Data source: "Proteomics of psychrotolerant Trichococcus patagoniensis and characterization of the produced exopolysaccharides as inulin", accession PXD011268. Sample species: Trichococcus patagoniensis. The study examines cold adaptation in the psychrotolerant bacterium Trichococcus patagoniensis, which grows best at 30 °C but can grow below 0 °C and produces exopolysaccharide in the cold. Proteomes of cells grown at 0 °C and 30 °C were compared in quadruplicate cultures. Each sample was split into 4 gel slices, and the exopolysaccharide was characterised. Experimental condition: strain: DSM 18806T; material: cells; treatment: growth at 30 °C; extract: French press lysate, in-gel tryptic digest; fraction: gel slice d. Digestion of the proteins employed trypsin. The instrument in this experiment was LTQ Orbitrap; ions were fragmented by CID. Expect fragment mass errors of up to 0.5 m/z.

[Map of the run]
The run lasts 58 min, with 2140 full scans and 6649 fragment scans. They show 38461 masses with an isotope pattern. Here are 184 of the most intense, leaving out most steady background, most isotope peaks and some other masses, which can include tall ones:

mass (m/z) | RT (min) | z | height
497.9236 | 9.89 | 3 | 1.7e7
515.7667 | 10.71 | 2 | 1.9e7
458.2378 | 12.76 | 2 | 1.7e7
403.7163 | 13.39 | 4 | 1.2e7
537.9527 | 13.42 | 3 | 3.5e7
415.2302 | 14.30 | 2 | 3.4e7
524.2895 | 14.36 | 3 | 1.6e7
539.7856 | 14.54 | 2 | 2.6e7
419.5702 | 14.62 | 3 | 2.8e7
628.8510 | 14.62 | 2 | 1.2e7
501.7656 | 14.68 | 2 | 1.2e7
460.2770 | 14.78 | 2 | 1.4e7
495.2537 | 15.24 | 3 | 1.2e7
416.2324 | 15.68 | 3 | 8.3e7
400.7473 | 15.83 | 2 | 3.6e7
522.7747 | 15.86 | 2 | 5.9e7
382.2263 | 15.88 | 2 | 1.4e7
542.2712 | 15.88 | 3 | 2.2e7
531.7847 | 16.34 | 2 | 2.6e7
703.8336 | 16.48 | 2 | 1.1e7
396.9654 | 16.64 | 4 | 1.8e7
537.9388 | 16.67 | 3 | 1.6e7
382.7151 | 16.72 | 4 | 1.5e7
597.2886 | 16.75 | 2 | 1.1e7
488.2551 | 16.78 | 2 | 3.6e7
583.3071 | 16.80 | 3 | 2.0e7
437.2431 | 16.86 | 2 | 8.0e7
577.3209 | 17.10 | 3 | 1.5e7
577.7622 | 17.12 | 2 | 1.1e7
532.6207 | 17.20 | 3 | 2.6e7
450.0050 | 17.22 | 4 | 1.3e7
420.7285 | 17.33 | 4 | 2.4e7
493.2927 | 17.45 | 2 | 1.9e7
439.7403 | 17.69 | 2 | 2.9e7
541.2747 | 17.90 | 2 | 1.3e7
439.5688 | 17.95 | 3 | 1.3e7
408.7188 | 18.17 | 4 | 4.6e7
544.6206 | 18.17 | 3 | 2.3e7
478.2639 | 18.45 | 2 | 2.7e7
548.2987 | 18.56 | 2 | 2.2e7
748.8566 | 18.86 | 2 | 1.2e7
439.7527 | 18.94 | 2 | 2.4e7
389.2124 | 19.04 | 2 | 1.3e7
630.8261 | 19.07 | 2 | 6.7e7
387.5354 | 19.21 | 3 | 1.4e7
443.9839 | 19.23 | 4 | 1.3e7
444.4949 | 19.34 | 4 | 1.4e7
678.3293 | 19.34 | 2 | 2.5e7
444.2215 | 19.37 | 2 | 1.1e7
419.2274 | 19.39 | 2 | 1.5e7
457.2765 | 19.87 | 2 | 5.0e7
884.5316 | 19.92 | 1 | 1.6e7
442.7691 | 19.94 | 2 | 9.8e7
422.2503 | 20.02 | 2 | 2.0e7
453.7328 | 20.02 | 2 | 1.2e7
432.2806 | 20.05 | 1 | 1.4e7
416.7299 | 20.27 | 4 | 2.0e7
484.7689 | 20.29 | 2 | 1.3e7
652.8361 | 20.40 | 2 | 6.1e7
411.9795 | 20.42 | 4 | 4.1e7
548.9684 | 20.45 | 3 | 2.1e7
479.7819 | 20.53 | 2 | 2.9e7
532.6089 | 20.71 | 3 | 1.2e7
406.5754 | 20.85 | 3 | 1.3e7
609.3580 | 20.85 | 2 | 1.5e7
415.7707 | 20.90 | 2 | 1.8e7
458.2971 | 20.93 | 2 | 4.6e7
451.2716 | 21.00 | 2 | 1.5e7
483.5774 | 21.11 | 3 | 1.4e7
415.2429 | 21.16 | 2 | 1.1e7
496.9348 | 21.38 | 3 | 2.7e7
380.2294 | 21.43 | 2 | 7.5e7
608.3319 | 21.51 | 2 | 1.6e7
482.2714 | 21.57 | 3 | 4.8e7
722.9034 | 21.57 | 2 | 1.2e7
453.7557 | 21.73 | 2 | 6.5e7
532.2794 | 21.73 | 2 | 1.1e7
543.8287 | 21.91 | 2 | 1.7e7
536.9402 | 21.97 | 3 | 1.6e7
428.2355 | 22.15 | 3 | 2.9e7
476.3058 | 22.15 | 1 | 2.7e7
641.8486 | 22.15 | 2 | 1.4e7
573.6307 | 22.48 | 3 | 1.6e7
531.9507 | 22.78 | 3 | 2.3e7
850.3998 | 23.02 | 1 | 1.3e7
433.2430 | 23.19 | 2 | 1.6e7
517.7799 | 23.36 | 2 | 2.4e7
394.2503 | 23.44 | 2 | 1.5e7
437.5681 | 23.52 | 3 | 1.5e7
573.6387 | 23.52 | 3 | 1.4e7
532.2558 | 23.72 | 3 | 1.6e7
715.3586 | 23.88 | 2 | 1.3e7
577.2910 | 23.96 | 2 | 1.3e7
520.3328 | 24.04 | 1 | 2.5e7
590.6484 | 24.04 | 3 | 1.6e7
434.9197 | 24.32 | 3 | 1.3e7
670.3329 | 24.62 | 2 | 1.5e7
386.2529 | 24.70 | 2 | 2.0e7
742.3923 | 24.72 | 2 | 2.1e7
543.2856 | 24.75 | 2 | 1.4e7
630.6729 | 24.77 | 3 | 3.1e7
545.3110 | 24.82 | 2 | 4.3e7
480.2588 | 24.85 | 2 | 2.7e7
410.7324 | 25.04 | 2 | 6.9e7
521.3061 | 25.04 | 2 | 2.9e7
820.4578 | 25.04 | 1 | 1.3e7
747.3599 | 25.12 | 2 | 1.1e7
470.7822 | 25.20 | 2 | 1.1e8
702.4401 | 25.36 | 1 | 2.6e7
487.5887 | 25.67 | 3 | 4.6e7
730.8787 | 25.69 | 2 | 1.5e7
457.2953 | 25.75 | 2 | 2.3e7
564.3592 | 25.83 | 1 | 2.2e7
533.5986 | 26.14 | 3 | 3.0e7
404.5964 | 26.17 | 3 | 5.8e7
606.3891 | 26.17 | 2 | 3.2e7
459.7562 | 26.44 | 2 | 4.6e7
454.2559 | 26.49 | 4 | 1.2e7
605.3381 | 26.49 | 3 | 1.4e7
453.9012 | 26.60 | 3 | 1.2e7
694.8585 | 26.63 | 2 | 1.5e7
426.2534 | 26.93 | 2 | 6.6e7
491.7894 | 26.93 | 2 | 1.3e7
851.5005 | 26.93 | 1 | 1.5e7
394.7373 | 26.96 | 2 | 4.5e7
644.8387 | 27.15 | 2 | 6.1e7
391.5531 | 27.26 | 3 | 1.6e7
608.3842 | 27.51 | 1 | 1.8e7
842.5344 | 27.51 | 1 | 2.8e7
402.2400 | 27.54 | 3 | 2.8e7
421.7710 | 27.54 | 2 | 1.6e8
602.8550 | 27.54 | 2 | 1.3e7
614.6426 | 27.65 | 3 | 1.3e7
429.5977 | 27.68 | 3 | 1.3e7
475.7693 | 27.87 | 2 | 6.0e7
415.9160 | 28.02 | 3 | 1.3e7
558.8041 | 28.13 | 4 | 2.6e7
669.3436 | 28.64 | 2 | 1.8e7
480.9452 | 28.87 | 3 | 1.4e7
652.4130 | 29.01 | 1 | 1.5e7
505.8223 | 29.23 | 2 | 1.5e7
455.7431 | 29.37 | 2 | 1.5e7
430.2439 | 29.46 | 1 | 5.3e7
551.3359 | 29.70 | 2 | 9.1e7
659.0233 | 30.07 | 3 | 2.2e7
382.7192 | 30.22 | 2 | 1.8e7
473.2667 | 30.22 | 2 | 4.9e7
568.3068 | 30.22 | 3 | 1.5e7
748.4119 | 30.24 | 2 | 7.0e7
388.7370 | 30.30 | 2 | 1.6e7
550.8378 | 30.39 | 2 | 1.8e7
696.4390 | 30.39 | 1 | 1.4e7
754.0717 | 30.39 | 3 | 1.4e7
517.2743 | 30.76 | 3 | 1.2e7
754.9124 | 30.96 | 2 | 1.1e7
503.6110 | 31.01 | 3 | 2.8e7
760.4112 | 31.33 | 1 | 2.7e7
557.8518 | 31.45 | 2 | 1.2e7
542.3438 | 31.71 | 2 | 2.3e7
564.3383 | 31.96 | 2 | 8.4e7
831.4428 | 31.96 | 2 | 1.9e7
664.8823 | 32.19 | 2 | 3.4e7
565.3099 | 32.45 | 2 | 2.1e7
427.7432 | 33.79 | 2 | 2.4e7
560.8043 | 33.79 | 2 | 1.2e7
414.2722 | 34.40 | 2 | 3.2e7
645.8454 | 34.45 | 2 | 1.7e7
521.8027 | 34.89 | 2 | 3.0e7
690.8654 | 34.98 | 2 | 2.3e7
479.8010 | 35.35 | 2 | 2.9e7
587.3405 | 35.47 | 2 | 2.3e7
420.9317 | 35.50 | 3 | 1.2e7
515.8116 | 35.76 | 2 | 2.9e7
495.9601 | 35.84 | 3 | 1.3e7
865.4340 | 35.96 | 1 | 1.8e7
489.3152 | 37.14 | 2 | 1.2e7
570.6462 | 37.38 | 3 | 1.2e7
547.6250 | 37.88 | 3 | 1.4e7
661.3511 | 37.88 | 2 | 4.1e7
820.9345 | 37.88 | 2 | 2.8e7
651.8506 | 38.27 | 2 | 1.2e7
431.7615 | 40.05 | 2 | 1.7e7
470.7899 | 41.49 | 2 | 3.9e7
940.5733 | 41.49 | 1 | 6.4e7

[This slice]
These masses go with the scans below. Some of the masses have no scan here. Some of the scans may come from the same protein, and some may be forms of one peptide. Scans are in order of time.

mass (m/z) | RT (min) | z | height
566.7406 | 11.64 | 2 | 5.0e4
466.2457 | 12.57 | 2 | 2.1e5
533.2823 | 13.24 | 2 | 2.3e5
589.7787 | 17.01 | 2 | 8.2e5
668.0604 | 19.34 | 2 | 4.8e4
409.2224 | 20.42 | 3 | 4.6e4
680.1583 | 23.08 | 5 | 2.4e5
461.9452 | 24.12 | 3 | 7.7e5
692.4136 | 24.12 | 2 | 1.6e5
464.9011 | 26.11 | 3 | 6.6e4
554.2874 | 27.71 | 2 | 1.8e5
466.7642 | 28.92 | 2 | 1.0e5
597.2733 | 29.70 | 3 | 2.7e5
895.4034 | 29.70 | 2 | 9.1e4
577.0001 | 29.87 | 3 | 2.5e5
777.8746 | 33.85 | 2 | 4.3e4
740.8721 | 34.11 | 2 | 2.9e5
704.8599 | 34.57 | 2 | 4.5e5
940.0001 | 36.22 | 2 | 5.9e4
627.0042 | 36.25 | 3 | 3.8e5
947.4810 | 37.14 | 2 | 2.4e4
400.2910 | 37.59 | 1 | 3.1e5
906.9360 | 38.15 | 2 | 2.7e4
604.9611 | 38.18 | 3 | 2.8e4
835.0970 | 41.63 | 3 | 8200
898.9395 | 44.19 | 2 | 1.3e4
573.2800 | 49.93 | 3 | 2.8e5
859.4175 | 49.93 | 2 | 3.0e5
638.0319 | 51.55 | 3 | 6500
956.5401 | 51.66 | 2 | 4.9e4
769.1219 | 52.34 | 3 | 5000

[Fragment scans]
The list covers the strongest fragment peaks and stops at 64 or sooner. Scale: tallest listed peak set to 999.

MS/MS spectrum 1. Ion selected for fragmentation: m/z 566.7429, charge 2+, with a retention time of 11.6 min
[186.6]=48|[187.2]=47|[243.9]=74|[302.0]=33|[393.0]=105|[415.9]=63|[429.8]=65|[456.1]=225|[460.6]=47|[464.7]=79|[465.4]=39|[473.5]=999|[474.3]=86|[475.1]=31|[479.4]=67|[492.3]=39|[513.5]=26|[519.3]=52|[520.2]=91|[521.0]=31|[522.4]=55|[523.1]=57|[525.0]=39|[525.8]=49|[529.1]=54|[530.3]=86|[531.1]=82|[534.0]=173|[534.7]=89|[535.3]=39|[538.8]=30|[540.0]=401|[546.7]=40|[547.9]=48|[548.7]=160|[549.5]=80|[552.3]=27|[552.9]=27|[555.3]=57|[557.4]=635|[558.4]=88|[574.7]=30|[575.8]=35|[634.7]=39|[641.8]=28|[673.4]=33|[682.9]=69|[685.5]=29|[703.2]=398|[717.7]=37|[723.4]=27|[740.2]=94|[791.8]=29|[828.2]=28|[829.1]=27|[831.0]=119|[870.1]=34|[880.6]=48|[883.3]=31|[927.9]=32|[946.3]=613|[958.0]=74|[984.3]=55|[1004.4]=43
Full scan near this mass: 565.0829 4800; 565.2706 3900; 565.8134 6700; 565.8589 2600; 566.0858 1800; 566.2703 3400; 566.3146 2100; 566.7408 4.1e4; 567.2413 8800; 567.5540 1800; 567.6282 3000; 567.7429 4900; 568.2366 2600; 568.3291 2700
Best hit: SVDQYM[Oxidation]M[Oxidation]AR
Certainty: 0.99
Source protein: Isoleucine--tRNA ligase (ileS, A0A2T5IR36)
Fragment ions: y7^2+ = 473.5; p-H2O^2+ = 557.4; y7 = 946.3; y4 = 540.0; y5 = 703.2; y6 = 831.0; y3 = 393.0; b6 = 740.2; b7-NH3 = 870.1; b3 = 302.0

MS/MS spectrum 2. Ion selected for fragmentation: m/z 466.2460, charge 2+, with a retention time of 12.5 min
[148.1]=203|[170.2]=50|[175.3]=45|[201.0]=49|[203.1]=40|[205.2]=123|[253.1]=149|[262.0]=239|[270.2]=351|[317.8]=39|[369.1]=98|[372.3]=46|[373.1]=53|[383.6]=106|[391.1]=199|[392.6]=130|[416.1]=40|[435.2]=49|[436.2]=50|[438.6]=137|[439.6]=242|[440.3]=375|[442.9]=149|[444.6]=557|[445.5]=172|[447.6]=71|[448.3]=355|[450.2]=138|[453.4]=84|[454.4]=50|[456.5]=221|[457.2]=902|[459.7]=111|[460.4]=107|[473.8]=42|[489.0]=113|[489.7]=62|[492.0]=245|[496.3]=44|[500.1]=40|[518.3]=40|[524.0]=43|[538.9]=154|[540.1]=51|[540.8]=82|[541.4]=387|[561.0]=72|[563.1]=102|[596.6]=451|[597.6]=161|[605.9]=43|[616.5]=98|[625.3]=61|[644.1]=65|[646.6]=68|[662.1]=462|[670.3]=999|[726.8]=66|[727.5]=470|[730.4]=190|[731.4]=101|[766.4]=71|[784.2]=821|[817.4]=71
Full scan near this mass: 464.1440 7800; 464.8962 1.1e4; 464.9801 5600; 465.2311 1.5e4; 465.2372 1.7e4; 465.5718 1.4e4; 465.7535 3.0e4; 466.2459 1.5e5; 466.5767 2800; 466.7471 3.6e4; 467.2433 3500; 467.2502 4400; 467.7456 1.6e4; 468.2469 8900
Best hit: IRVATEGGE
Certainty: 0.99
Source protein: Oligopeptide transport system permease protein (C8U37_10835, A0A2T5IKW4)
Fragment ions: b6 = 670.3; p-H2O^2+ = 457.2; b8 = 784.2; b7 = 727.5; y7 = 662.1; b5 = 541.4; b4 = 440.3; b2 = 270.2; y5 = 492.0; y3 = 262.0; y1 = 148.1; y4 = 391.1; b2-NH3 = 253.1; y2 = 205.2; y6 = 563.1; b3 = 369.1; b8-H2O = 766.4; y4-H2O = 373.1

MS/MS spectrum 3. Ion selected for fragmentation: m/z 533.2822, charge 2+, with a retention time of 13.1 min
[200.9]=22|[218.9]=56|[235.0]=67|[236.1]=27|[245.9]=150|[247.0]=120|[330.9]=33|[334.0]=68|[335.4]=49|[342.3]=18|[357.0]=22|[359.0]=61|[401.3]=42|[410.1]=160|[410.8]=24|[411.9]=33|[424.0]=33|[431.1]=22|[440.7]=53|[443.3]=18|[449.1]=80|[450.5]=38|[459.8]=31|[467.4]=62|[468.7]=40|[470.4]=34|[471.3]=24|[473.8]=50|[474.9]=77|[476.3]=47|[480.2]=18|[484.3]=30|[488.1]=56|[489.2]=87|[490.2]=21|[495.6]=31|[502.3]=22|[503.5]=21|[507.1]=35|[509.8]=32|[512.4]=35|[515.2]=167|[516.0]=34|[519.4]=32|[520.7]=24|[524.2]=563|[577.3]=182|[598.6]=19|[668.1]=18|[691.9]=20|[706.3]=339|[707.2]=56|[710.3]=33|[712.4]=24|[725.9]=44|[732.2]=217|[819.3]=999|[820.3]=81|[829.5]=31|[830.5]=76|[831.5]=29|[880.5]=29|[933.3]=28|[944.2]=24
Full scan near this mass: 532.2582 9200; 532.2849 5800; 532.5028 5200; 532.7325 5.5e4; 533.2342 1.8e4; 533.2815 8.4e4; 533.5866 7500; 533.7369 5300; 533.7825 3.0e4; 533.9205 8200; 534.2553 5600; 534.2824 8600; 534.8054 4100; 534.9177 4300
Best hit: FVSPQTTSAK
Certainty: 0.60
Lower-ranked matches: something unlisted (0.40)
Source protein: Osmoprotectant transport system permease protein (C8U37_106126, A0A2T5IME4), if the peptide is right
Fragment ions: y8 = 819.3; p-H2O^2+ = 524.2; y7 = 732.2; y8^2+ = 410.1; y5-H2O = 489.2; y8 isotope = 820.3; b3 = 334.0; y5 = 507.1; b4 = 431.1

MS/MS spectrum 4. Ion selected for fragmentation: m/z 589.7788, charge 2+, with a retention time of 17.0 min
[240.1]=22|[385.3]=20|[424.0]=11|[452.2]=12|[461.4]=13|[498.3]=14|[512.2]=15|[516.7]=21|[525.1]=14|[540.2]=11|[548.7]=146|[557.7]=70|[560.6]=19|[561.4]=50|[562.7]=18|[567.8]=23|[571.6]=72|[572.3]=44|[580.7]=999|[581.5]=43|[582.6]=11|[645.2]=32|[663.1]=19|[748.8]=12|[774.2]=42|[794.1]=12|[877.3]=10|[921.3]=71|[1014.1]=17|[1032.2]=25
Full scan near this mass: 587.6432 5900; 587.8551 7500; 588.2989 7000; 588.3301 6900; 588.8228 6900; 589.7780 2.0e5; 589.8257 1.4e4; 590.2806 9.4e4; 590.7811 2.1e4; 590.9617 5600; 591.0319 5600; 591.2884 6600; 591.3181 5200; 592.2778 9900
Best hit: no confident match

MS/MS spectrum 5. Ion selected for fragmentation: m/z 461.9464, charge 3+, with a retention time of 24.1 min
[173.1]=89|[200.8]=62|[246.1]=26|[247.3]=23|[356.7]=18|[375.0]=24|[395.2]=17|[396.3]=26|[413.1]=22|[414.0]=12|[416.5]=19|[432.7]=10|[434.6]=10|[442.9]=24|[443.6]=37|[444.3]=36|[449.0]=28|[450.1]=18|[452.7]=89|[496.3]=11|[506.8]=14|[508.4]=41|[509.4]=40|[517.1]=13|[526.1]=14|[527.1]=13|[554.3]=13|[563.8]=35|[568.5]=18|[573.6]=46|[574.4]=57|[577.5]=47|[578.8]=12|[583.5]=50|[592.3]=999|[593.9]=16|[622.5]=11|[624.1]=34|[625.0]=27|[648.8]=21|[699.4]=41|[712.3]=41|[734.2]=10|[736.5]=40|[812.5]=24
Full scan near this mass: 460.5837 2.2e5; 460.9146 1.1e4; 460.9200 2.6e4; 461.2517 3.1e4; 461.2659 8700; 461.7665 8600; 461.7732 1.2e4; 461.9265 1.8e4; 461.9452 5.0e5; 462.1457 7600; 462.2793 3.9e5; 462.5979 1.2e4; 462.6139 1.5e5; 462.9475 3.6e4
Best hit: SLGNTVLPEKVVK
Certainty: 0.99
Source protein: Isoleucine--tRNA ligase (ileS, A0A2T5IR36)
Fragment ions: y11^2+ = 592.3; a2 or y3^2+ = 173.1; y6 = 699.4; y10^2+ = 563.8; y2 = 246.1; y7 = 812.5; y12^2+ = 648.8

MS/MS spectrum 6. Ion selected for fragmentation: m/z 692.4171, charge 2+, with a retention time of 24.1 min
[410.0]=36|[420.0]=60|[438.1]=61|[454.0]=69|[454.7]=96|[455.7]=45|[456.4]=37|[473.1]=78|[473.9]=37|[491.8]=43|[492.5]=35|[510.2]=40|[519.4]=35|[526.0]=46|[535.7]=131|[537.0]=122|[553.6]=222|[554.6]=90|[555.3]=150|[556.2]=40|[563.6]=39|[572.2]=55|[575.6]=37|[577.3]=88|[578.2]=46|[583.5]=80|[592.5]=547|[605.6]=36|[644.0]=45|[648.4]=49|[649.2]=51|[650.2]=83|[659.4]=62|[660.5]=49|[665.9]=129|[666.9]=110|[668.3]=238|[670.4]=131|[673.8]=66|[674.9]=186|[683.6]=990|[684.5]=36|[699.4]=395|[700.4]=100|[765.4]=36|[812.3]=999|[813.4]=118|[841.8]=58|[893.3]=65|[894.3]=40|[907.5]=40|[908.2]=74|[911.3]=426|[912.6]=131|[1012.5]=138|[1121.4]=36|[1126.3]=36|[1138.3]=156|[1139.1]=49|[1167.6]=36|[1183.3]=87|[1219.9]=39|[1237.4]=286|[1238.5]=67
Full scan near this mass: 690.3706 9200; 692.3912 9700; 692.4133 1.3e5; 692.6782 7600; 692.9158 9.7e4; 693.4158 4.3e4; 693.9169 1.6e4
The same neutral mass as scan 5, in a different charge state and at about the same time. The peaks in common include scan 5's y6, y7, y10^2+ and y11^2+.
Best hit: SLGNTVLPEKVVK
Certainty: 0.99
Source protein: Isoleucine--tRNA ligase (ileS, A0A2T5IR36)
Fragment ions: y7 = 812.3; p-H2O^2+ = 683.6; y11^2+ = 592.5; y8 or b9 = 911.3; y6 = 699.4; b12 = 1237.4; b7-NH3 = 668.3; b11 = 1138.3; y9 = 1012.5; y7 isotope = 813.4; y6 isotope = 700.4; y11 = 1183.3; b12 isotope = 1238.5; b6 = 572.2; b11 isotope = 1139.1; y10^2+ = 563.6; b11-NH3 = 1121.4

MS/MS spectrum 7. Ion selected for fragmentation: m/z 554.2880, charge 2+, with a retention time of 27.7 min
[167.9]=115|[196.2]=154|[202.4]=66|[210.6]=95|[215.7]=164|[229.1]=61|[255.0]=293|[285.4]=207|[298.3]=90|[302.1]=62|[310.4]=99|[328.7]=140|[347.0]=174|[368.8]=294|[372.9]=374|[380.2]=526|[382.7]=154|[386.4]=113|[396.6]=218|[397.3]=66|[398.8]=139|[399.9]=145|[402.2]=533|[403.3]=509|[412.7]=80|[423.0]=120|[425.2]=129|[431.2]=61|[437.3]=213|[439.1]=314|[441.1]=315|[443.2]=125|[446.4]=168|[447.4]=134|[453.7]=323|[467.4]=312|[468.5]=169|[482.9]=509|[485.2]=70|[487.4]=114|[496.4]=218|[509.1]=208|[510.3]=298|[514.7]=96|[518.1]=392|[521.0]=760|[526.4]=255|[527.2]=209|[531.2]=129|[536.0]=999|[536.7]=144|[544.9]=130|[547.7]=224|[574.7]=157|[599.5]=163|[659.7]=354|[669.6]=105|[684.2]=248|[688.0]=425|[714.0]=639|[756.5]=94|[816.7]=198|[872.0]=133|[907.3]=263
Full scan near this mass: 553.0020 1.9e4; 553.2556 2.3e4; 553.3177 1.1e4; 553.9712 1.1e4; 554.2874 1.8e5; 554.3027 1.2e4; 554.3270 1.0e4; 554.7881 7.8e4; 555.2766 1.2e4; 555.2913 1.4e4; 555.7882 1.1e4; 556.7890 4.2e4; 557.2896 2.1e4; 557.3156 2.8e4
Best hit: not identified

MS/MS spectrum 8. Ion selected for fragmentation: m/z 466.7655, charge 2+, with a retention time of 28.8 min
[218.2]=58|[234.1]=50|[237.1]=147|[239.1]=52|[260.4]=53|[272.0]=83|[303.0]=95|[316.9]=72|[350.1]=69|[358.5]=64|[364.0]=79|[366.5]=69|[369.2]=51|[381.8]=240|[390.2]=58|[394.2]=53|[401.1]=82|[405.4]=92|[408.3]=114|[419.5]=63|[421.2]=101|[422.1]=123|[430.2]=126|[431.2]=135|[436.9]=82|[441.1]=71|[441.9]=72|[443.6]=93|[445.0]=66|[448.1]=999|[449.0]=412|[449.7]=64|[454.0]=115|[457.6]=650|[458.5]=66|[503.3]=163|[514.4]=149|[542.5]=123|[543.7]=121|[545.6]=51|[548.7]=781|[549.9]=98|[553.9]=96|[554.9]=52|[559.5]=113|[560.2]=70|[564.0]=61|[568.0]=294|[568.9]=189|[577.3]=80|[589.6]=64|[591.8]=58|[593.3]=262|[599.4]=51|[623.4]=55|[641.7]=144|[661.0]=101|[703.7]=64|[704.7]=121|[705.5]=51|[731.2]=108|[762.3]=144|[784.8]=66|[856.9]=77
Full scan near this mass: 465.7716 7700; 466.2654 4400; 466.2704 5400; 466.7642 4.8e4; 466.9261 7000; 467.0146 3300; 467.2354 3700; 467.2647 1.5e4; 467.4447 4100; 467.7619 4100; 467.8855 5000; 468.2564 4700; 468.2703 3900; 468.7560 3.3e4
Best hit: AVTFLEPR
Certainty: 0.98
Source protein: UPF0173 metal-dependent hydrolase C8U37_1333 (C8U37_1333, A0A2T5I803)
Fragment ions: p-H2O^2+ = 457.6; y6^2+ = 381.8; y6 = 762.3; y7^2+ = 431.2; y5 or b6 = 661.0; y2 or b3 = 272.0; y3 = 401.1

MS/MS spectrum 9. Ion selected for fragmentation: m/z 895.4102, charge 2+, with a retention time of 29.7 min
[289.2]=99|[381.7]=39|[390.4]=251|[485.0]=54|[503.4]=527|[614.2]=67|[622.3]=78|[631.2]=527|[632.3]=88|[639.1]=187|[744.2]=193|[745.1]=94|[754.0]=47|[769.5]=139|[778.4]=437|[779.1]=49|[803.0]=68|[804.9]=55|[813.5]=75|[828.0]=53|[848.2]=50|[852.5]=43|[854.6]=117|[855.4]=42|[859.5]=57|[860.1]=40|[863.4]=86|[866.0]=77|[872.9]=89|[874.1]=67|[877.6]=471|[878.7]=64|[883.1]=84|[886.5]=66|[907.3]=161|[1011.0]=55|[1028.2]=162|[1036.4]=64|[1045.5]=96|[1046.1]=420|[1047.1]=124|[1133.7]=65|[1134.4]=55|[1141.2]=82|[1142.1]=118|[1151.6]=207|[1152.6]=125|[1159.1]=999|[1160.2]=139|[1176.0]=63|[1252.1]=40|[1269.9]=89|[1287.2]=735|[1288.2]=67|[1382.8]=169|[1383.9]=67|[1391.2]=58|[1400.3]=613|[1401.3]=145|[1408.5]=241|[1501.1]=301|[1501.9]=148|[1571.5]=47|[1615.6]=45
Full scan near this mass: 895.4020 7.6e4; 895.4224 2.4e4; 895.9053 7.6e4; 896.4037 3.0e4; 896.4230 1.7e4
Best hit: AYM[Oxidation]QEDEYLQLTNR
Certainty: 0.99
Source protein: dUTP diphosphatase (C8U37_11174, A0A2T5IJL1)
Fragment ions: b9 = 1159.1; b10 = 1287.2; b11 = 1400.3; y5 = 631.2; y4 = 503.4; y12^2+ = 778.4; b8 = 1046.1; y11 = 1408.5; y9 = 1151.6; y6 = 744.2; b5 = 639.1; b8-H2O = 1028.2; y7 = 907.3; b11 isotope = 1401.3; b9 isotope = 1160.2; y9 isotope = 1152.6; b8 isotope = 1047.1; b9-NH3 = 1142.1; y2 = 289.2; y6 isotope = 745.1; y5 isotope = 632.3; b7 = 883.1; b9-H2O = 1141.2; b7-NH3 = 866.0; b10 isotope = 1288.2; y5-NH3 = 614.2; p-H2O^2+ = 886.5; y8 = 1036.4; y9-NH3 = 1134.4; y4-H2O = 485.0; b6 = 754.0; b13 = 1615.6

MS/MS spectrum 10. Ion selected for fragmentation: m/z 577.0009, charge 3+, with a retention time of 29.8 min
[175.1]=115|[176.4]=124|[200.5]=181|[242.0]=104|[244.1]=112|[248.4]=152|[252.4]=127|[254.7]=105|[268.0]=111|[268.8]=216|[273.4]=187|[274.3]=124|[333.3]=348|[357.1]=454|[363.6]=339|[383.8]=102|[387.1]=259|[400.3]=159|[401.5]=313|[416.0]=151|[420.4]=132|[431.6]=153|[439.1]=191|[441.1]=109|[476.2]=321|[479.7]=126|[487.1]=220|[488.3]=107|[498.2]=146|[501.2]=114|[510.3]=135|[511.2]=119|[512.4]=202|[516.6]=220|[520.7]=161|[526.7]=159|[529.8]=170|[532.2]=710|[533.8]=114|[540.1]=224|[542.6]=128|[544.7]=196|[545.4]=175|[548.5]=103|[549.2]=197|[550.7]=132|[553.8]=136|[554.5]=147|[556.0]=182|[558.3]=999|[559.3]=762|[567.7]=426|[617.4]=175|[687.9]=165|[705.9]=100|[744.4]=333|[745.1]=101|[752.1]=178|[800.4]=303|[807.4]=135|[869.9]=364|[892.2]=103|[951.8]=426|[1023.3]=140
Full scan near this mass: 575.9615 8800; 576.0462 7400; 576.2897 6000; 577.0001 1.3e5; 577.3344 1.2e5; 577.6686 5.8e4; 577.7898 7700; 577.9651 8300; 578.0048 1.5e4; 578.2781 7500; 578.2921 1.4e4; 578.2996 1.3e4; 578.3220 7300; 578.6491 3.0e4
Best hit: not identified

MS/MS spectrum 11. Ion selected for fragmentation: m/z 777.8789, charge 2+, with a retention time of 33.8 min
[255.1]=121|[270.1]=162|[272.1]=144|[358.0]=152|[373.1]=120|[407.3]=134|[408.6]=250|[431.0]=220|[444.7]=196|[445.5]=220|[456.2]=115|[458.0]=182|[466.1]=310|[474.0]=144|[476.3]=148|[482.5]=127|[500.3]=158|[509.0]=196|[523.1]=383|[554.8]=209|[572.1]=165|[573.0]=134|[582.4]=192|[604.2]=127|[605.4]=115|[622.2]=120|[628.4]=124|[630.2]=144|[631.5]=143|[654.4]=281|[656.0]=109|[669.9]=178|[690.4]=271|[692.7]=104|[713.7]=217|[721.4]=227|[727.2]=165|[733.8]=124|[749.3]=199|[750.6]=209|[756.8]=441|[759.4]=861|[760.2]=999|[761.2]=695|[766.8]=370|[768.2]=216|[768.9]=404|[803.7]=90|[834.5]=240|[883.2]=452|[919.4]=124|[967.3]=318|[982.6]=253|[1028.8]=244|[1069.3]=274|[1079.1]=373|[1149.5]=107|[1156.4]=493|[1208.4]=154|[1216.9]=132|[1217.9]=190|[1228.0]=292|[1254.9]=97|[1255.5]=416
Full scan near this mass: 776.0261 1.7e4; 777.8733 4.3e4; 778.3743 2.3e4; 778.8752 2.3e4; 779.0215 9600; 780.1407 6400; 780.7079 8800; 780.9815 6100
Best hit: LWVSSVDYESDVR
Certainty: 0.99
Source protein: Isoleucine--tRNA ligase (ileS, A0A2T5IR36)
Fragment ions: y10 = 1156.4; y7 = 883.2; y11 = 1255.5; p-H2O^2+ = 768.9; b6-H2O = 654.4; y9 = 1069.3; y8 = 982.6; y12^2+ = 721.4; y6 = 768.2; a4 or y4-H2O = 458.0; y4 = 476.3; a2 = 272.1; y11^2+ = 628.4

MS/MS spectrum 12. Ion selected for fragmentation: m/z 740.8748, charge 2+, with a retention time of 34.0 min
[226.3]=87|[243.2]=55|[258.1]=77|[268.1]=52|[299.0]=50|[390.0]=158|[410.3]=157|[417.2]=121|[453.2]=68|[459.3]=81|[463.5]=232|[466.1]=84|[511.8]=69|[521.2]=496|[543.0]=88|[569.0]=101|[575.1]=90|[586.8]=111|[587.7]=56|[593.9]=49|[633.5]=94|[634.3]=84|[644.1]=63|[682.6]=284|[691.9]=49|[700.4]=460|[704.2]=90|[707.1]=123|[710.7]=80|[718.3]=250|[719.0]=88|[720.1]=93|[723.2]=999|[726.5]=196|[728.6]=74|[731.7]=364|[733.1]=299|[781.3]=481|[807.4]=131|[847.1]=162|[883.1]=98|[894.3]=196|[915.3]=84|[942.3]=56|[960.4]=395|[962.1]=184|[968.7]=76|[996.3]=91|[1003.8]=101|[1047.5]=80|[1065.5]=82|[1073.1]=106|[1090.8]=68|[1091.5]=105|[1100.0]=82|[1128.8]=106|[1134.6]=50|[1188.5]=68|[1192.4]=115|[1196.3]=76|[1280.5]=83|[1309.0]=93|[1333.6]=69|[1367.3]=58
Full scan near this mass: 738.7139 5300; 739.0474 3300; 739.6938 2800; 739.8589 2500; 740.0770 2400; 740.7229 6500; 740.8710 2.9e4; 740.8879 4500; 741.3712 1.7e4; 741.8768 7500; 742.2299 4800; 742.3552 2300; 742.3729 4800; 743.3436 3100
Best hit: LSEEQIFIMNEK
Certainty: 0.99
Source protein: Oligopeptide transport system permease protein (C8U37_10835, A0A2T5IKW4)
Fragment ions: y4 = 521.2; y6 = 781.3; b6 = 700.4; b8 = 960.4; p-H2O^2+ = 731.7; y7 = 894.3; y3 = 390.0; b9 = 1091.5; b5-H2O = 569.0; y10 = 1280.5; b4 = 459.3; y2-H2O = 258.1; y8^2+ = 511.8; b10-NH3 = 1188.5; b8-H2O = 942.3; y9-NH3 = 1134.6

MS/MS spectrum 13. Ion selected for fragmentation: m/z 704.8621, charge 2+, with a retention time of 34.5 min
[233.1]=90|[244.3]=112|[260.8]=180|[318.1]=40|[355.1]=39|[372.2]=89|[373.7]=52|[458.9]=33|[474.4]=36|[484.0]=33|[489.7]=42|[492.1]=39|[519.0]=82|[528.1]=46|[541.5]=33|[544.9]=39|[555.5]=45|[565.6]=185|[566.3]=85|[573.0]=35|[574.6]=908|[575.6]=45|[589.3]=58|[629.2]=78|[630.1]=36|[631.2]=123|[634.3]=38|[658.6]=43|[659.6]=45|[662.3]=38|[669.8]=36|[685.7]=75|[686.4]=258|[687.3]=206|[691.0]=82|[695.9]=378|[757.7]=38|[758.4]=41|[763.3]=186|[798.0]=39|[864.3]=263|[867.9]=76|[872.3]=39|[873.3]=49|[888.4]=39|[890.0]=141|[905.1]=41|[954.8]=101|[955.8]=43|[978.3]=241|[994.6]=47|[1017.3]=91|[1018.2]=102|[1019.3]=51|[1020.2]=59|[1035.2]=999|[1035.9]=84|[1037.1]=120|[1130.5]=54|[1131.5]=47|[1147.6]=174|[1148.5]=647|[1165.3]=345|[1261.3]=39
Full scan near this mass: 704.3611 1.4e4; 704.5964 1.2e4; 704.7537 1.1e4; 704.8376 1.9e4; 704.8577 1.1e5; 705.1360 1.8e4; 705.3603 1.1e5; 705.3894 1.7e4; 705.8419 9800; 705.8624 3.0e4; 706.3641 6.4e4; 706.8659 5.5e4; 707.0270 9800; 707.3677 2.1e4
Best hit: FLIGNTEDFQPK
Certainty: 0.99
Source protein: Isoleucine--tRNA ligase (ileS, A0A2T5IR36)
Fragment ions: y9 = 1035.2; y10^2+ = 574.6; y10 = 1148.5; p-H2O^2+ = 695.9; b10 = 1165.3; y7 = 864.3; y8 = 978.3; y6 = 763.3; b2 = 260.8; b10-H2O = 1147.6; y11^2+ = 631.2; b9 = 1037.1; y2 = 244.3; y9-NH3 = 1018.2; y9-H2O = 1017.3; a2 = 233.1; y3 = 372.2; y4 = 519.0; b6-NH3 = 629.2; b9-NH3 = 1020.2; y10-H2O = 1130.5; b8-NH3 = 873.3; b5-NH3 = 528.1; y8^2+ = 489.7; b8-H2O = 872.3; y3-NH3 = 355.1; y5 = 634.3; b6-NH3 isotope = 630.1

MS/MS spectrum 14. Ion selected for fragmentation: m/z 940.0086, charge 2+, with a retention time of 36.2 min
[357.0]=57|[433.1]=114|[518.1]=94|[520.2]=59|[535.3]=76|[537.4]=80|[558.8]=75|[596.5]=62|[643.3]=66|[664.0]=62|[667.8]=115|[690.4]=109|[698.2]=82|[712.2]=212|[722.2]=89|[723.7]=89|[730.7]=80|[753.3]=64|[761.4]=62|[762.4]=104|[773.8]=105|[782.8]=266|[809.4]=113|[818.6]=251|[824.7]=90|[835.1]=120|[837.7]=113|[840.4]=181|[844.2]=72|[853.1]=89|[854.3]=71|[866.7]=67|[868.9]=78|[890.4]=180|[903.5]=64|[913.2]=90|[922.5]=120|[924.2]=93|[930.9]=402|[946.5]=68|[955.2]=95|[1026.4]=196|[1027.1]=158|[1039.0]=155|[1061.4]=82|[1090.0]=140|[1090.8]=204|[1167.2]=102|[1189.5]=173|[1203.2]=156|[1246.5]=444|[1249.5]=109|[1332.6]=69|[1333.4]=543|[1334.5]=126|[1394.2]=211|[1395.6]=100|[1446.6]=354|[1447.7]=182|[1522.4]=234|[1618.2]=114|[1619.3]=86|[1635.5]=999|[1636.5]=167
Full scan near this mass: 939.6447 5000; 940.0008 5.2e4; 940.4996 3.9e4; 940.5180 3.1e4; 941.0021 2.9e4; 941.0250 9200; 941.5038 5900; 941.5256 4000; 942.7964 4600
Best hit: GFEVISGYADKNIQLPK
Certainty: 0.99
Source protein: dUTP diphosphatase (C8U37_11174, A0A2T5IJL1)
Fragment ions: b15 = 1635.5; y12 = 1333.4; y11 = 1246.5; p-H2O^2+ = 930.9; y13 = 1446.6; b14 = 1522.4; y6 = 712.2; b13 = 1394.2; y9 = 1026.4; y13 isotope = 1447.7; y7 = 840.4; y10 = 1189.5; b15 isotope = 1636.5; y12 isotope = 1334.5; b8-H2O = 835.1; b4 = 433.1; y15^2+ = 837.7; b11 = 1167.2; y8 = 955.2; a5 = 518.1; b9 = 924.2; y13^2+ = 723.7; b8 = 853.1; b16^2+ = 866.7; y3 = 357.0

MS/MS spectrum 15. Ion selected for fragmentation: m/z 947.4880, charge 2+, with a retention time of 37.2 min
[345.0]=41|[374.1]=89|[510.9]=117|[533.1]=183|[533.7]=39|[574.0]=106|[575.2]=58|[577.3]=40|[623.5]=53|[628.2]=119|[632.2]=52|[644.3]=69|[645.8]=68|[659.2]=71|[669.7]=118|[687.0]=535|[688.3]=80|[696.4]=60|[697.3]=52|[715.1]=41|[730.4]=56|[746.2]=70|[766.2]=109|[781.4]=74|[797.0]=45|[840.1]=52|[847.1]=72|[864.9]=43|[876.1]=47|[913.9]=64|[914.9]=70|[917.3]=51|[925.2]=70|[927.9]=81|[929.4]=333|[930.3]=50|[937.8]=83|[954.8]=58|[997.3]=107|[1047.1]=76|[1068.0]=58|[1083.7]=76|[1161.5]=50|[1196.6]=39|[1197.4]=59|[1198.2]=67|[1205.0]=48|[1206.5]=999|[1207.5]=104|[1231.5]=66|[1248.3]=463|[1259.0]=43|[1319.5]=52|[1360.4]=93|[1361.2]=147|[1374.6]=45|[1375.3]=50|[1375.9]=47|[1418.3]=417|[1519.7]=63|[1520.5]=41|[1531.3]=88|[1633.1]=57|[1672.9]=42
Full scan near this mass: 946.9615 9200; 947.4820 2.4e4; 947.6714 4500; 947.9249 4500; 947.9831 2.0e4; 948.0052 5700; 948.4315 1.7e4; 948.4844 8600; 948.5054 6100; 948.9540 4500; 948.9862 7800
Best hit: NTFIGISNVDSNIVDSAK
Certainty: 0.99
Source protein: Osmoprotectant transport system permease protein (C8U37_106126, A0A2T5IME4)
Fragment ions: y12 = 1248.3; y14 = 1418.3; b5 = 533.1; y13 = 1361.2; b6-H2O = 628.2; y15^2+ = 766.2; y15 = 1531.3; y10 = 1047.1; b8 = 847.1; y7 = 746.2; b13 = 1375.3; b3-H2O = 345.0; b7-H2O = 715.1

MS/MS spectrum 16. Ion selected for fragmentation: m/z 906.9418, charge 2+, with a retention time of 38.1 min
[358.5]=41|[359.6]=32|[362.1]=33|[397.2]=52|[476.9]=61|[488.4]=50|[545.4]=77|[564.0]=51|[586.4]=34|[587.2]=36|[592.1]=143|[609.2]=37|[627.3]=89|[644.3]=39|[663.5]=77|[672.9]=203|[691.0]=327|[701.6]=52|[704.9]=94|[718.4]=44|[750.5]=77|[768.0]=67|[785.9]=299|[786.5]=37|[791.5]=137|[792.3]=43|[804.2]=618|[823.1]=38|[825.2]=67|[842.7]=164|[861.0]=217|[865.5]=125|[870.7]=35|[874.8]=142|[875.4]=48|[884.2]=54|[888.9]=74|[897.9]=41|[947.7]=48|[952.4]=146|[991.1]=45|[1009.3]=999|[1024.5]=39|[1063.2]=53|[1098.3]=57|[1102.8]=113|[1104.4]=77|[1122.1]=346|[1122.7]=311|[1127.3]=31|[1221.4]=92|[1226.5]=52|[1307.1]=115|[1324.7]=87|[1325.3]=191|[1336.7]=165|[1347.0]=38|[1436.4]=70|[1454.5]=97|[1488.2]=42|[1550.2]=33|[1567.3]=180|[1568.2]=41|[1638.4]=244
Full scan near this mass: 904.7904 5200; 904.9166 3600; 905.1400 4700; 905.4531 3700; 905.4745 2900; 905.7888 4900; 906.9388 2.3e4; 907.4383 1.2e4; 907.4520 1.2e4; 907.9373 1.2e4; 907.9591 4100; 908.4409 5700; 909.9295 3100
Best hit: TEM[Oxidation]VDVLGSDYVELAR
Certainty: 0.99
Source protein: Oligopeptide transport system permease protein (C8U37_10835, A0A2T5IKW4)
Fragment ions: y9 = 1009.3; b7 = 804.2; b6 = 691.0; y10 = 1122.7; b15 = 1638.4; b6-H2O = 672.9; b12 = 1325.3; y12 = 1336.7; y8 = 952.4; b5 = 592.1; y14^2+ = 791.5; y7 = 865.5; b13 = 1454.5; y11 = 1221.4; y10-H2O = 1104.4; b13-H2O = 1436.4; b10 = 1063.2; b11 = 1226.5; a5 = 564.0; y13^2+ = 718.4; p-H2O^2+ = 897.9; y5 = 587.2

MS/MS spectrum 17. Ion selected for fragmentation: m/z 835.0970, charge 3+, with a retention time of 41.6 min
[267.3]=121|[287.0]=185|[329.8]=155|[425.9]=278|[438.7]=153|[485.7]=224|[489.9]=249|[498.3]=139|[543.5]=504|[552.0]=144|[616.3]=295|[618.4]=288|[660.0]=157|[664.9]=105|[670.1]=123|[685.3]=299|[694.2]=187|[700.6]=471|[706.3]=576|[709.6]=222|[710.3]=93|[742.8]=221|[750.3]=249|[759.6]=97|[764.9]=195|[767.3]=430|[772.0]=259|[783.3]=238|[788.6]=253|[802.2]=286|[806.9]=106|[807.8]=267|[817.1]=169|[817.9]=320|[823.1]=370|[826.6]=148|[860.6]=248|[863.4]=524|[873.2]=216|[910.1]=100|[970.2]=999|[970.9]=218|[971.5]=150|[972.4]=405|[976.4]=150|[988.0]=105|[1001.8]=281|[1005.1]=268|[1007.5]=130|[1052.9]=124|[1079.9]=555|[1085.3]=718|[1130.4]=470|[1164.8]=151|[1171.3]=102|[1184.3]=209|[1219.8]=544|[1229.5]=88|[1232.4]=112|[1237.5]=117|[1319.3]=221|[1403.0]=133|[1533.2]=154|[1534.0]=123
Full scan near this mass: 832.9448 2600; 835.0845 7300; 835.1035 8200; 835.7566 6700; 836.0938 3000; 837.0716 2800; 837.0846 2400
Best hit: SSFDDILLNSKVVDPEGNDITPK
Certainty: 0.99
Source protein: UPF0291 protein C8U37_12911 (C8U37_12911, A0A2T5I954)
Fragment ions: y9 = 970.2; y10 = 1085.3; y13^2+ = 706.3; b20^2+ = 1079.9; y16^2+ = 863.4; y10^2+ = 543.5; b13-H2O^2+ = 700.6; b21^2+ = 1130.4; b14^2+ = 767.3; b9 = 1005.1; y14^2+ or a7 = 750.3; y9^2+ = 485.7; b13^2+ = 709.6; b12 = 1319.3; y8 = 873.2; y11 = 1184.3; y5^2+ = 287.0; y21^2+ = 1164.8; y18^2+ = 976.4; b5 = 552.0; y6-NH3 = 670.1; y15^2+ or b15-H2O^2+ = 806.9

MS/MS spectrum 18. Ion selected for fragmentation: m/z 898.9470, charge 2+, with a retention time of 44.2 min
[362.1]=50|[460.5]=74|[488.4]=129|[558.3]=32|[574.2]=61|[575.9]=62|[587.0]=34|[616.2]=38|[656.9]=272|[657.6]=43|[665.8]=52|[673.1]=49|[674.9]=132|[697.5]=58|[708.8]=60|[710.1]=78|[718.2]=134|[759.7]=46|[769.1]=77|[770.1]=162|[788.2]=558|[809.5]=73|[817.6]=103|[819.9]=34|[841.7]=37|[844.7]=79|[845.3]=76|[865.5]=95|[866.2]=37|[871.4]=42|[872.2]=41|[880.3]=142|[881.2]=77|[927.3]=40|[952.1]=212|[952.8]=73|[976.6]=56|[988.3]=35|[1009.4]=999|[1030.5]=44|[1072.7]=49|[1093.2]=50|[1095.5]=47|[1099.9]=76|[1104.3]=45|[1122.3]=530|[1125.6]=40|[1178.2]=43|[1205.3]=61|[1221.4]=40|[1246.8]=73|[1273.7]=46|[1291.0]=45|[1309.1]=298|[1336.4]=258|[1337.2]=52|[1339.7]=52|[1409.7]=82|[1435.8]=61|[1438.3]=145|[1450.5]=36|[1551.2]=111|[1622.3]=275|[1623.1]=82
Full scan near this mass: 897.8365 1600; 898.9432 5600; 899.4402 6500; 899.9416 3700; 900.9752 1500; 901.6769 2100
Relative to scan 16, the neutral mass is about 15.99 Da lighter. Recurring here: that scan's y5, y8, y9, y10, y11, y12 and y13^2+. Shifted by that mass: scan 16's b5 to 575.9, b6 to 674.9, b7 to 788.2, b12 to 1309.1, b13 to 1438.3.
Best hit: TEMVDVLGSDYVELAR
Certainty: 0.99
Source protein: Oligopeptide transport system permease protein (C8U37_10835, A0A2T5IKW4)
Fragment ions: y9 = 1009.4; b7 = 788.2; y10 = 1122.3; b12 = 1309.1; b15 = 1622.3; b6-H2O = 656.9; y12 = 1336.4; y8 = 952.1; b7-H2O = 770.1; b13 = 1438.3; y13^2+ = 718.2; b6 = 674.9; b15 isotope = 1623.1; b8 = 845.3; b5 = 575.9; y12 isotope = 1337.2; y10-H2O = 1104.3; y11 = 1221.4; y5 = 587.0

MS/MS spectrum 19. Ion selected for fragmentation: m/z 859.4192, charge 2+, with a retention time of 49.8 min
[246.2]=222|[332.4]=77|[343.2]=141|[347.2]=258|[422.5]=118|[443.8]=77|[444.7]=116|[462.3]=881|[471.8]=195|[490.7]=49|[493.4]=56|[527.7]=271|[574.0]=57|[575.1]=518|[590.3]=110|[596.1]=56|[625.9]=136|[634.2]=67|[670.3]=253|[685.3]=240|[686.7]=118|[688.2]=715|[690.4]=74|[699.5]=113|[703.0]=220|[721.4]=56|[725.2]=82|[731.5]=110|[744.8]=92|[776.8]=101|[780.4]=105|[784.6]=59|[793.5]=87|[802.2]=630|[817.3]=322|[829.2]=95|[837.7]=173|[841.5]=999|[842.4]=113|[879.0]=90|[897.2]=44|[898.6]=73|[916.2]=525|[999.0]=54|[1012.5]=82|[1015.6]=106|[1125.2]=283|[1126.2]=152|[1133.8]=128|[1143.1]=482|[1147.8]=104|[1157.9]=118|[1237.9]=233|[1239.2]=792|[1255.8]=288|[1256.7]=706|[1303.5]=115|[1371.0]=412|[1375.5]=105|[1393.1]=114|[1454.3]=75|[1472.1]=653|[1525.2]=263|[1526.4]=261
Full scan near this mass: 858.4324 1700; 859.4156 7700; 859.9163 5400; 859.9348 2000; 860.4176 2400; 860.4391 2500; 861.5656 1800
Best hit: DDITEEVNNLLDTAR
Certainty: 0.99
Source protein: Gas vesicle protein (C8U37_109117, A0A2T5IKJ0)
Fragment ions: y4 = 462.3; y6 = 688.2; y7 or b7 = 802.2; y8 or b8 = 916.2; y5 = 575.1; b10 = 1143.1; b10-H2O = 1125.2; y3 = 347.2; y6-H2O = 670.3; b6-H2O = 685.3; y2 = 246.2; b6 = 703.0; b10-H2O isotope = 1126.2; y9 = 1015.6; b13-H2O = 1454.3; b5 = 574.0

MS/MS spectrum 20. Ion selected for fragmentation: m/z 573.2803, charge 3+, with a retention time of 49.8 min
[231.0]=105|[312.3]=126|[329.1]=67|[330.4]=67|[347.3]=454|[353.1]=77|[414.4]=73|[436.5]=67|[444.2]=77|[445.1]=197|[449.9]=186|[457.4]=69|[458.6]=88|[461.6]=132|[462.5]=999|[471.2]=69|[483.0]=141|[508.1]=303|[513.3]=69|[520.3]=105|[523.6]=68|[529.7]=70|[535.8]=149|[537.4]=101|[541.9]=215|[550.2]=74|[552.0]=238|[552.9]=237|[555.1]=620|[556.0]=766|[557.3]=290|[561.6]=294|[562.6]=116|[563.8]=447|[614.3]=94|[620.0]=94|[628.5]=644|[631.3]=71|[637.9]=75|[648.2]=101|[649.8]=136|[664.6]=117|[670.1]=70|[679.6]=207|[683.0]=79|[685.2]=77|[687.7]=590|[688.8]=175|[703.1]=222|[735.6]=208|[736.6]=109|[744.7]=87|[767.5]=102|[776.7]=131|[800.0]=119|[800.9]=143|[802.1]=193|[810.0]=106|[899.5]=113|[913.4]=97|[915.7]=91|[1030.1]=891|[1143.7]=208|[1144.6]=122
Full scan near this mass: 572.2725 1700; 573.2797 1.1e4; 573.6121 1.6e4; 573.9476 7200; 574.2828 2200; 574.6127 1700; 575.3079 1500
The same neutral mass as scan 19, in a different charge state and at about the same time. Shared peaks include that scan's b6, y3 and y4.
Best hit: DDITEEVNNLLDTAR
Certainty: 0.99
Source protein: Gas vesicle protein (C8U37_109117, A0A2T5IKJ0)
Fragment ions: y4 = 462.5; b5-H2O = 556.0; b11^2+ or y11-H2O^2+ = 628.5; y12^2+ = 687.7; y3 = 347.3; y9^2+ = 508.1; b6 = 703.1; b4 = 445.1; y14^2+ or b7 = 802.1; b2 = 231.0; y8^2+ or b8^2+ = 458.6; y13^2+ = 744.7; b6-H2O = 685.2; y4-H2O = 444.2; y3-H2O = 329.1

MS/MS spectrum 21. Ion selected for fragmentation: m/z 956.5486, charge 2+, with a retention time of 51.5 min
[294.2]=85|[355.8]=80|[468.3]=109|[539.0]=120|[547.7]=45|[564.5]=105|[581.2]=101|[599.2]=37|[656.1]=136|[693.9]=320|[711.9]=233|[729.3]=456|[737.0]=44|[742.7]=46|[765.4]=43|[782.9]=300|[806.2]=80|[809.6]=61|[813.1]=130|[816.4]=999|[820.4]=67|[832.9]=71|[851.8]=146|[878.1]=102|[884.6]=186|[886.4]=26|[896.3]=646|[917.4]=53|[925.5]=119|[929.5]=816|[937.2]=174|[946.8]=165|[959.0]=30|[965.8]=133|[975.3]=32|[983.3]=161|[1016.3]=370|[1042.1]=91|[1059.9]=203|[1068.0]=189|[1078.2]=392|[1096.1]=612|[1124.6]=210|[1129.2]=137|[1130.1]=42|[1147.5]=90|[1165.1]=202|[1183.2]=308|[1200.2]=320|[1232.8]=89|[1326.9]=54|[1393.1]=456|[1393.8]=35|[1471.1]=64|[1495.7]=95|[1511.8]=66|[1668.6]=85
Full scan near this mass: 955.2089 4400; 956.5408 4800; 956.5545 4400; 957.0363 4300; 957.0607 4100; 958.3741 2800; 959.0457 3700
Best hit: SSILPTIALSISPLADSAR
Certainty: 0.99
Source protein: Oligopeptide transport system permease protein (C8U37_10835, A0A2T5IKW4)
Fragment ions: y8 = 816.4; y9 = 929.5; b9 = 896.3; y7 = 729.3; y10 = 1016.3; y12 = 1200.2; b10 = 983.3; y11 = 1129.2; y16^2+ = 813.1; b9-H2O = 878.1; b6-H2O = 581.2; y15 = 1511.8; b8-H2O = 765.4; y11 isotope = 1130.1; b6 = 599.2; b14 = 1393.8

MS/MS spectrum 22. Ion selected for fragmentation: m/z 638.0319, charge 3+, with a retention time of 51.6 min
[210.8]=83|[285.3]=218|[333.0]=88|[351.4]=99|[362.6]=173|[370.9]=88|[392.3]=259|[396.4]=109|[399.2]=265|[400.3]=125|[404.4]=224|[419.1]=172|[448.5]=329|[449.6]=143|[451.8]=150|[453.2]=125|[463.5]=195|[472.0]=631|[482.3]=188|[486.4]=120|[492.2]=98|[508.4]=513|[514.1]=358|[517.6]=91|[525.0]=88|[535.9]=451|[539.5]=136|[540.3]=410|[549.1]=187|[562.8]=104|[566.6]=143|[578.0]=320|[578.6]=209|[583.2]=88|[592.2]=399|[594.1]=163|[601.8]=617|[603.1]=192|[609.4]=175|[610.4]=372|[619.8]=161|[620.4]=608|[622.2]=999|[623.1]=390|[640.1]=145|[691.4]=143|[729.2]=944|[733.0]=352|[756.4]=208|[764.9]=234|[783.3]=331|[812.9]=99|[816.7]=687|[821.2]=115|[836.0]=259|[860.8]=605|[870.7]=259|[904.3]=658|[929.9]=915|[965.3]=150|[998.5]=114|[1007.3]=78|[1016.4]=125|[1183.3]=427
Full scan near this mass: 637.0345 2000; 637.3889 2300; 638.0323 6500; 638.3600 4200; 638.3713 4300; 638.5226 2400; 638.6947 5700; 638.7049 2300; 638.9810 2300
The same neutral mass as scan 21, at another charge and at about the same time. The peaks in common include scan 21's y7, y8, y10 and y16^2+.
Best hit: SSILPTIALSISPLADSAR
Certainty: 0.99
Source protein: Oligopeptide transport system permease protein (C8U37_10835, A0A2T5IKW4)
Fragment ions: y7 = 729.2; y8 = 816.7; b15^2+ = 733.0; b8 = 783.3; y4 = 448.5; y15^2+ = 756.4; b11^2+ = 549.1; y10 = 1016.4; y16^2+ = 812.9; b10^2+ = 492.2; y3 = 333.0

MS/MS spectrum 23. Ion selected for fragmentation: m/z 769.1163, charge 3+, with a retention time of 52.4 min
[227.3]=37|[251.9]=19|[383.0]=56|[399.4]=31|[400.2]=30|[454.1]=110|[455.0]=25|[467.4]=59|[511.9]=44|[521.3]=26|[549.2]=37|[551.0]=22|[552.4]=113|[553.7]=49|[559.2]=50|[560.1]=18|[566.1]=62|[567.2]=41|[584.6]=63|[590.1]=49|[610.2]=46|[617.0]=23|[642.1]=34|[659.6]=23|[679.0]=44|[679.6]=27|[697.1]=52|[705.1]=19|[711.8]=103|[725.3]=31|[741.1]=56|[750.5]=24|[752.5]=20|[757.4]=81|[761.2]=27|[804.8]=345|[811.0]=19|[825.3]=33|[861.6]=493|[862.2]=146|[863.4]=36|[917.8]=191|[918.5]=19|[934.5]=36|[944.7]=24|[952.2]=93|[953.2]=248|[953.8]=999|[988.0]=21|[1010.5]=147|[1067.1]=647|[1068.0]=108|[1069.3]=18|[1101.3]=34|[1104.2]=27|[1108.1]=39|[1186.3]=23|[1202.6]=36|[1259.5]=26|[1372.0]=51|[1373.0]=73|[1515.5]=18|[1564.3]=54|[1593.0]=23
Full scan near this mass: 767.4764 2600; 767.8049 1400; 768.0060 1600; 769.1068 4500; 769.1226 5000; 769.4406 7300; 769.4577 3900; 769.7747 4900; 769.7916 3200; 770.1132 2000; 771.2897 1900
Best hit: TANIALIQYVDGIKTYIIAPK
Certainty: 0.99
Source protein: Large ribosomal subunit protein uL2 (rplB, A0A2T5IPC1)
Fragment ions: y17^2+ = 953.8; y19^2+ = 1067.1; y15^2+ = 861.6; y14^2+ = 804.8; y18^2+ = 1010.5; y10^2+ = 552.4; b13 = 1373.0; b6 = 584.6; y13^2+ = 741.1; y11^2+ = 610.2; y2-NH3 = 227.3; b7-H2O = 679.6; y12^2+ = 659.6

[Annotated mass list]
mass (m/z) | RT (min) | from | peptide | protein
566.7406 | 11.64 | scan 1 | SVDQYM[Oxidation]M[Oxidation]AR | ileS
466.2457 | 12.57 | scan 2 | IRVATEGGE | Oligopeptide transport system permease protein (A0A2T5IKW4)
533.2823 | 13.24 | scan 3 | FVSPQTTSAK (uncertain) | Osmoprotectant transport system permease protein (A0A2T5IME4), if the peptide is right
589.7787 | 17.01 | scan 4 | no label | -
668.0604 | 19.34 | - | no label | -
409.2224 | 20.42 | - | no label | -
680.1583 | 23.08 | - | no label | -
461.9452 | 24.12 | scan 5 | SLGNTVLPEKVVK | ileS
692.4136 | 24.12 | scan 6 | SLGNTVLPEKVVK | ileS
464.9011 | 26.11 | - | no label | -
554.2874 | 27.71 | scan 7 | no label | -
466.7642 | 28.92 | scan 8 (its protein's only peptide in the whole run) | AVTFLEPR | UPF0173 metal-dependent hydrolase C8U37_1333 (A0A2T5I803) (rests on one peptide)
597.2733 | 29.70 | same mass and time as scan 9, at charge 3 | AYM[Oxidation]QEDEYLQLTNR | dUTP diphosphatase (A0A2T5IJL1)
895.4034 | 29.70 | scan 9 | AYM[Oxidation]QEDEYLQLTNR | dUTP diphosphatase (A0A2T5IJL1)
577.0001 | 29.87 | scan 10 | no label | -
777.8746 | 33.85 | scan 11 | LWVSSVDYESDVR | ileS
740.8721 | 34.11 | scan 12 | LSEEQIFIMNEK | Oligopeptide transport system permease protein (A0A2T5IKW4)
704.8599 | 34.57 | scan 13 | FLIGNTEDFQPK | ileS
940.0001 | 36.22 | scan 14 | GFEVISGYADKNIQLPK | dUTP diphosphatase (A0A2T5IJL1)
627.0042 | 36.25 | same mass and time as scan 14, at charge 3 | GFEVISGYADKNIQLPK | dUTP diphosphatase (A0A2T5IJL1)
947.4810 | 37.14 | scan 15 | NTFIGISNVDSNIVDSAK | Osmoprotectant transport system permease protein (A0A2T5IME4)
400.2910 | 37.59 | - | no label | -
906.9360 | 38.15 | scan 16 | TEM[Oxidation]VDVLGSDYVELAR | Oligopeptide transport system permease protein (A0A2T5IKW4)
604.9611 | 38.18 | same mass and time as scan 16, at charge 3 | TEM[Oxidation]VDVLGSDYVELAR | Oligopeptide transport system permease protein (A0A2T5IKW4)
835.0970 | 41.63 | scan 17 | SSFDDILLNSKVVDPEGNDITPK | UPF0291 protein C8U37_12911 (A0A2T5I954)
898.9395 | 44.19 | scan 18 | TEMVDVLGSDYVELAR | Oligopeptide transport system permease protein (A0A2T5IKW4)
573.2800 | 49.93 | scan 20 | DDITEEVNNLLDTAR | Gas vesicle protein (A0A2T5IKJ0)
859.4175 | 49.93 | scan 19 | DDITEEVNNLLDTAR | Gas vesicle protein (A0A2T5IKJ0)
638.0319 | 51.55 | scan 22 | SSILPTIALSISPLADSAR | Oligopeptide transport system permease protein (A0A2T5IKW4)
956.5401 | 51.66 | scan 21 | SSILPTIALSISPLADSAR | Oligopeptide transport system permease protein (A0A2T5IKW4)
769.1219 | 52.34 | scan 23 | TANIALIQYVDGIKTYIIAPK | rplB

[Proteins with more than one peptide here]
- Scans 1, 5, 6, 11 and 13: 4 peptides of Isoleucine--tRNA ligase (ileS, A0A2T5IR36). These scans cover residues 597-609, 618-630, 652-663 and 674-682 of its 926 residues.
- Scans 2, 12, 16, 18, 21 and 22: 4 peptides of Oligopeptide transport system permease protein (C8U37_10835, A0A2T5IKW4). These scans cover residues 44-55, 175-193, 197-212 and 306-314 of its 314 residues.
- Scans 9 and 14: 2 peptides of dUTP diphosphatase (C8U37_11174, A0A2T5IJL1). These scans cover residues 5-21 and 87-100 of its 183 residues.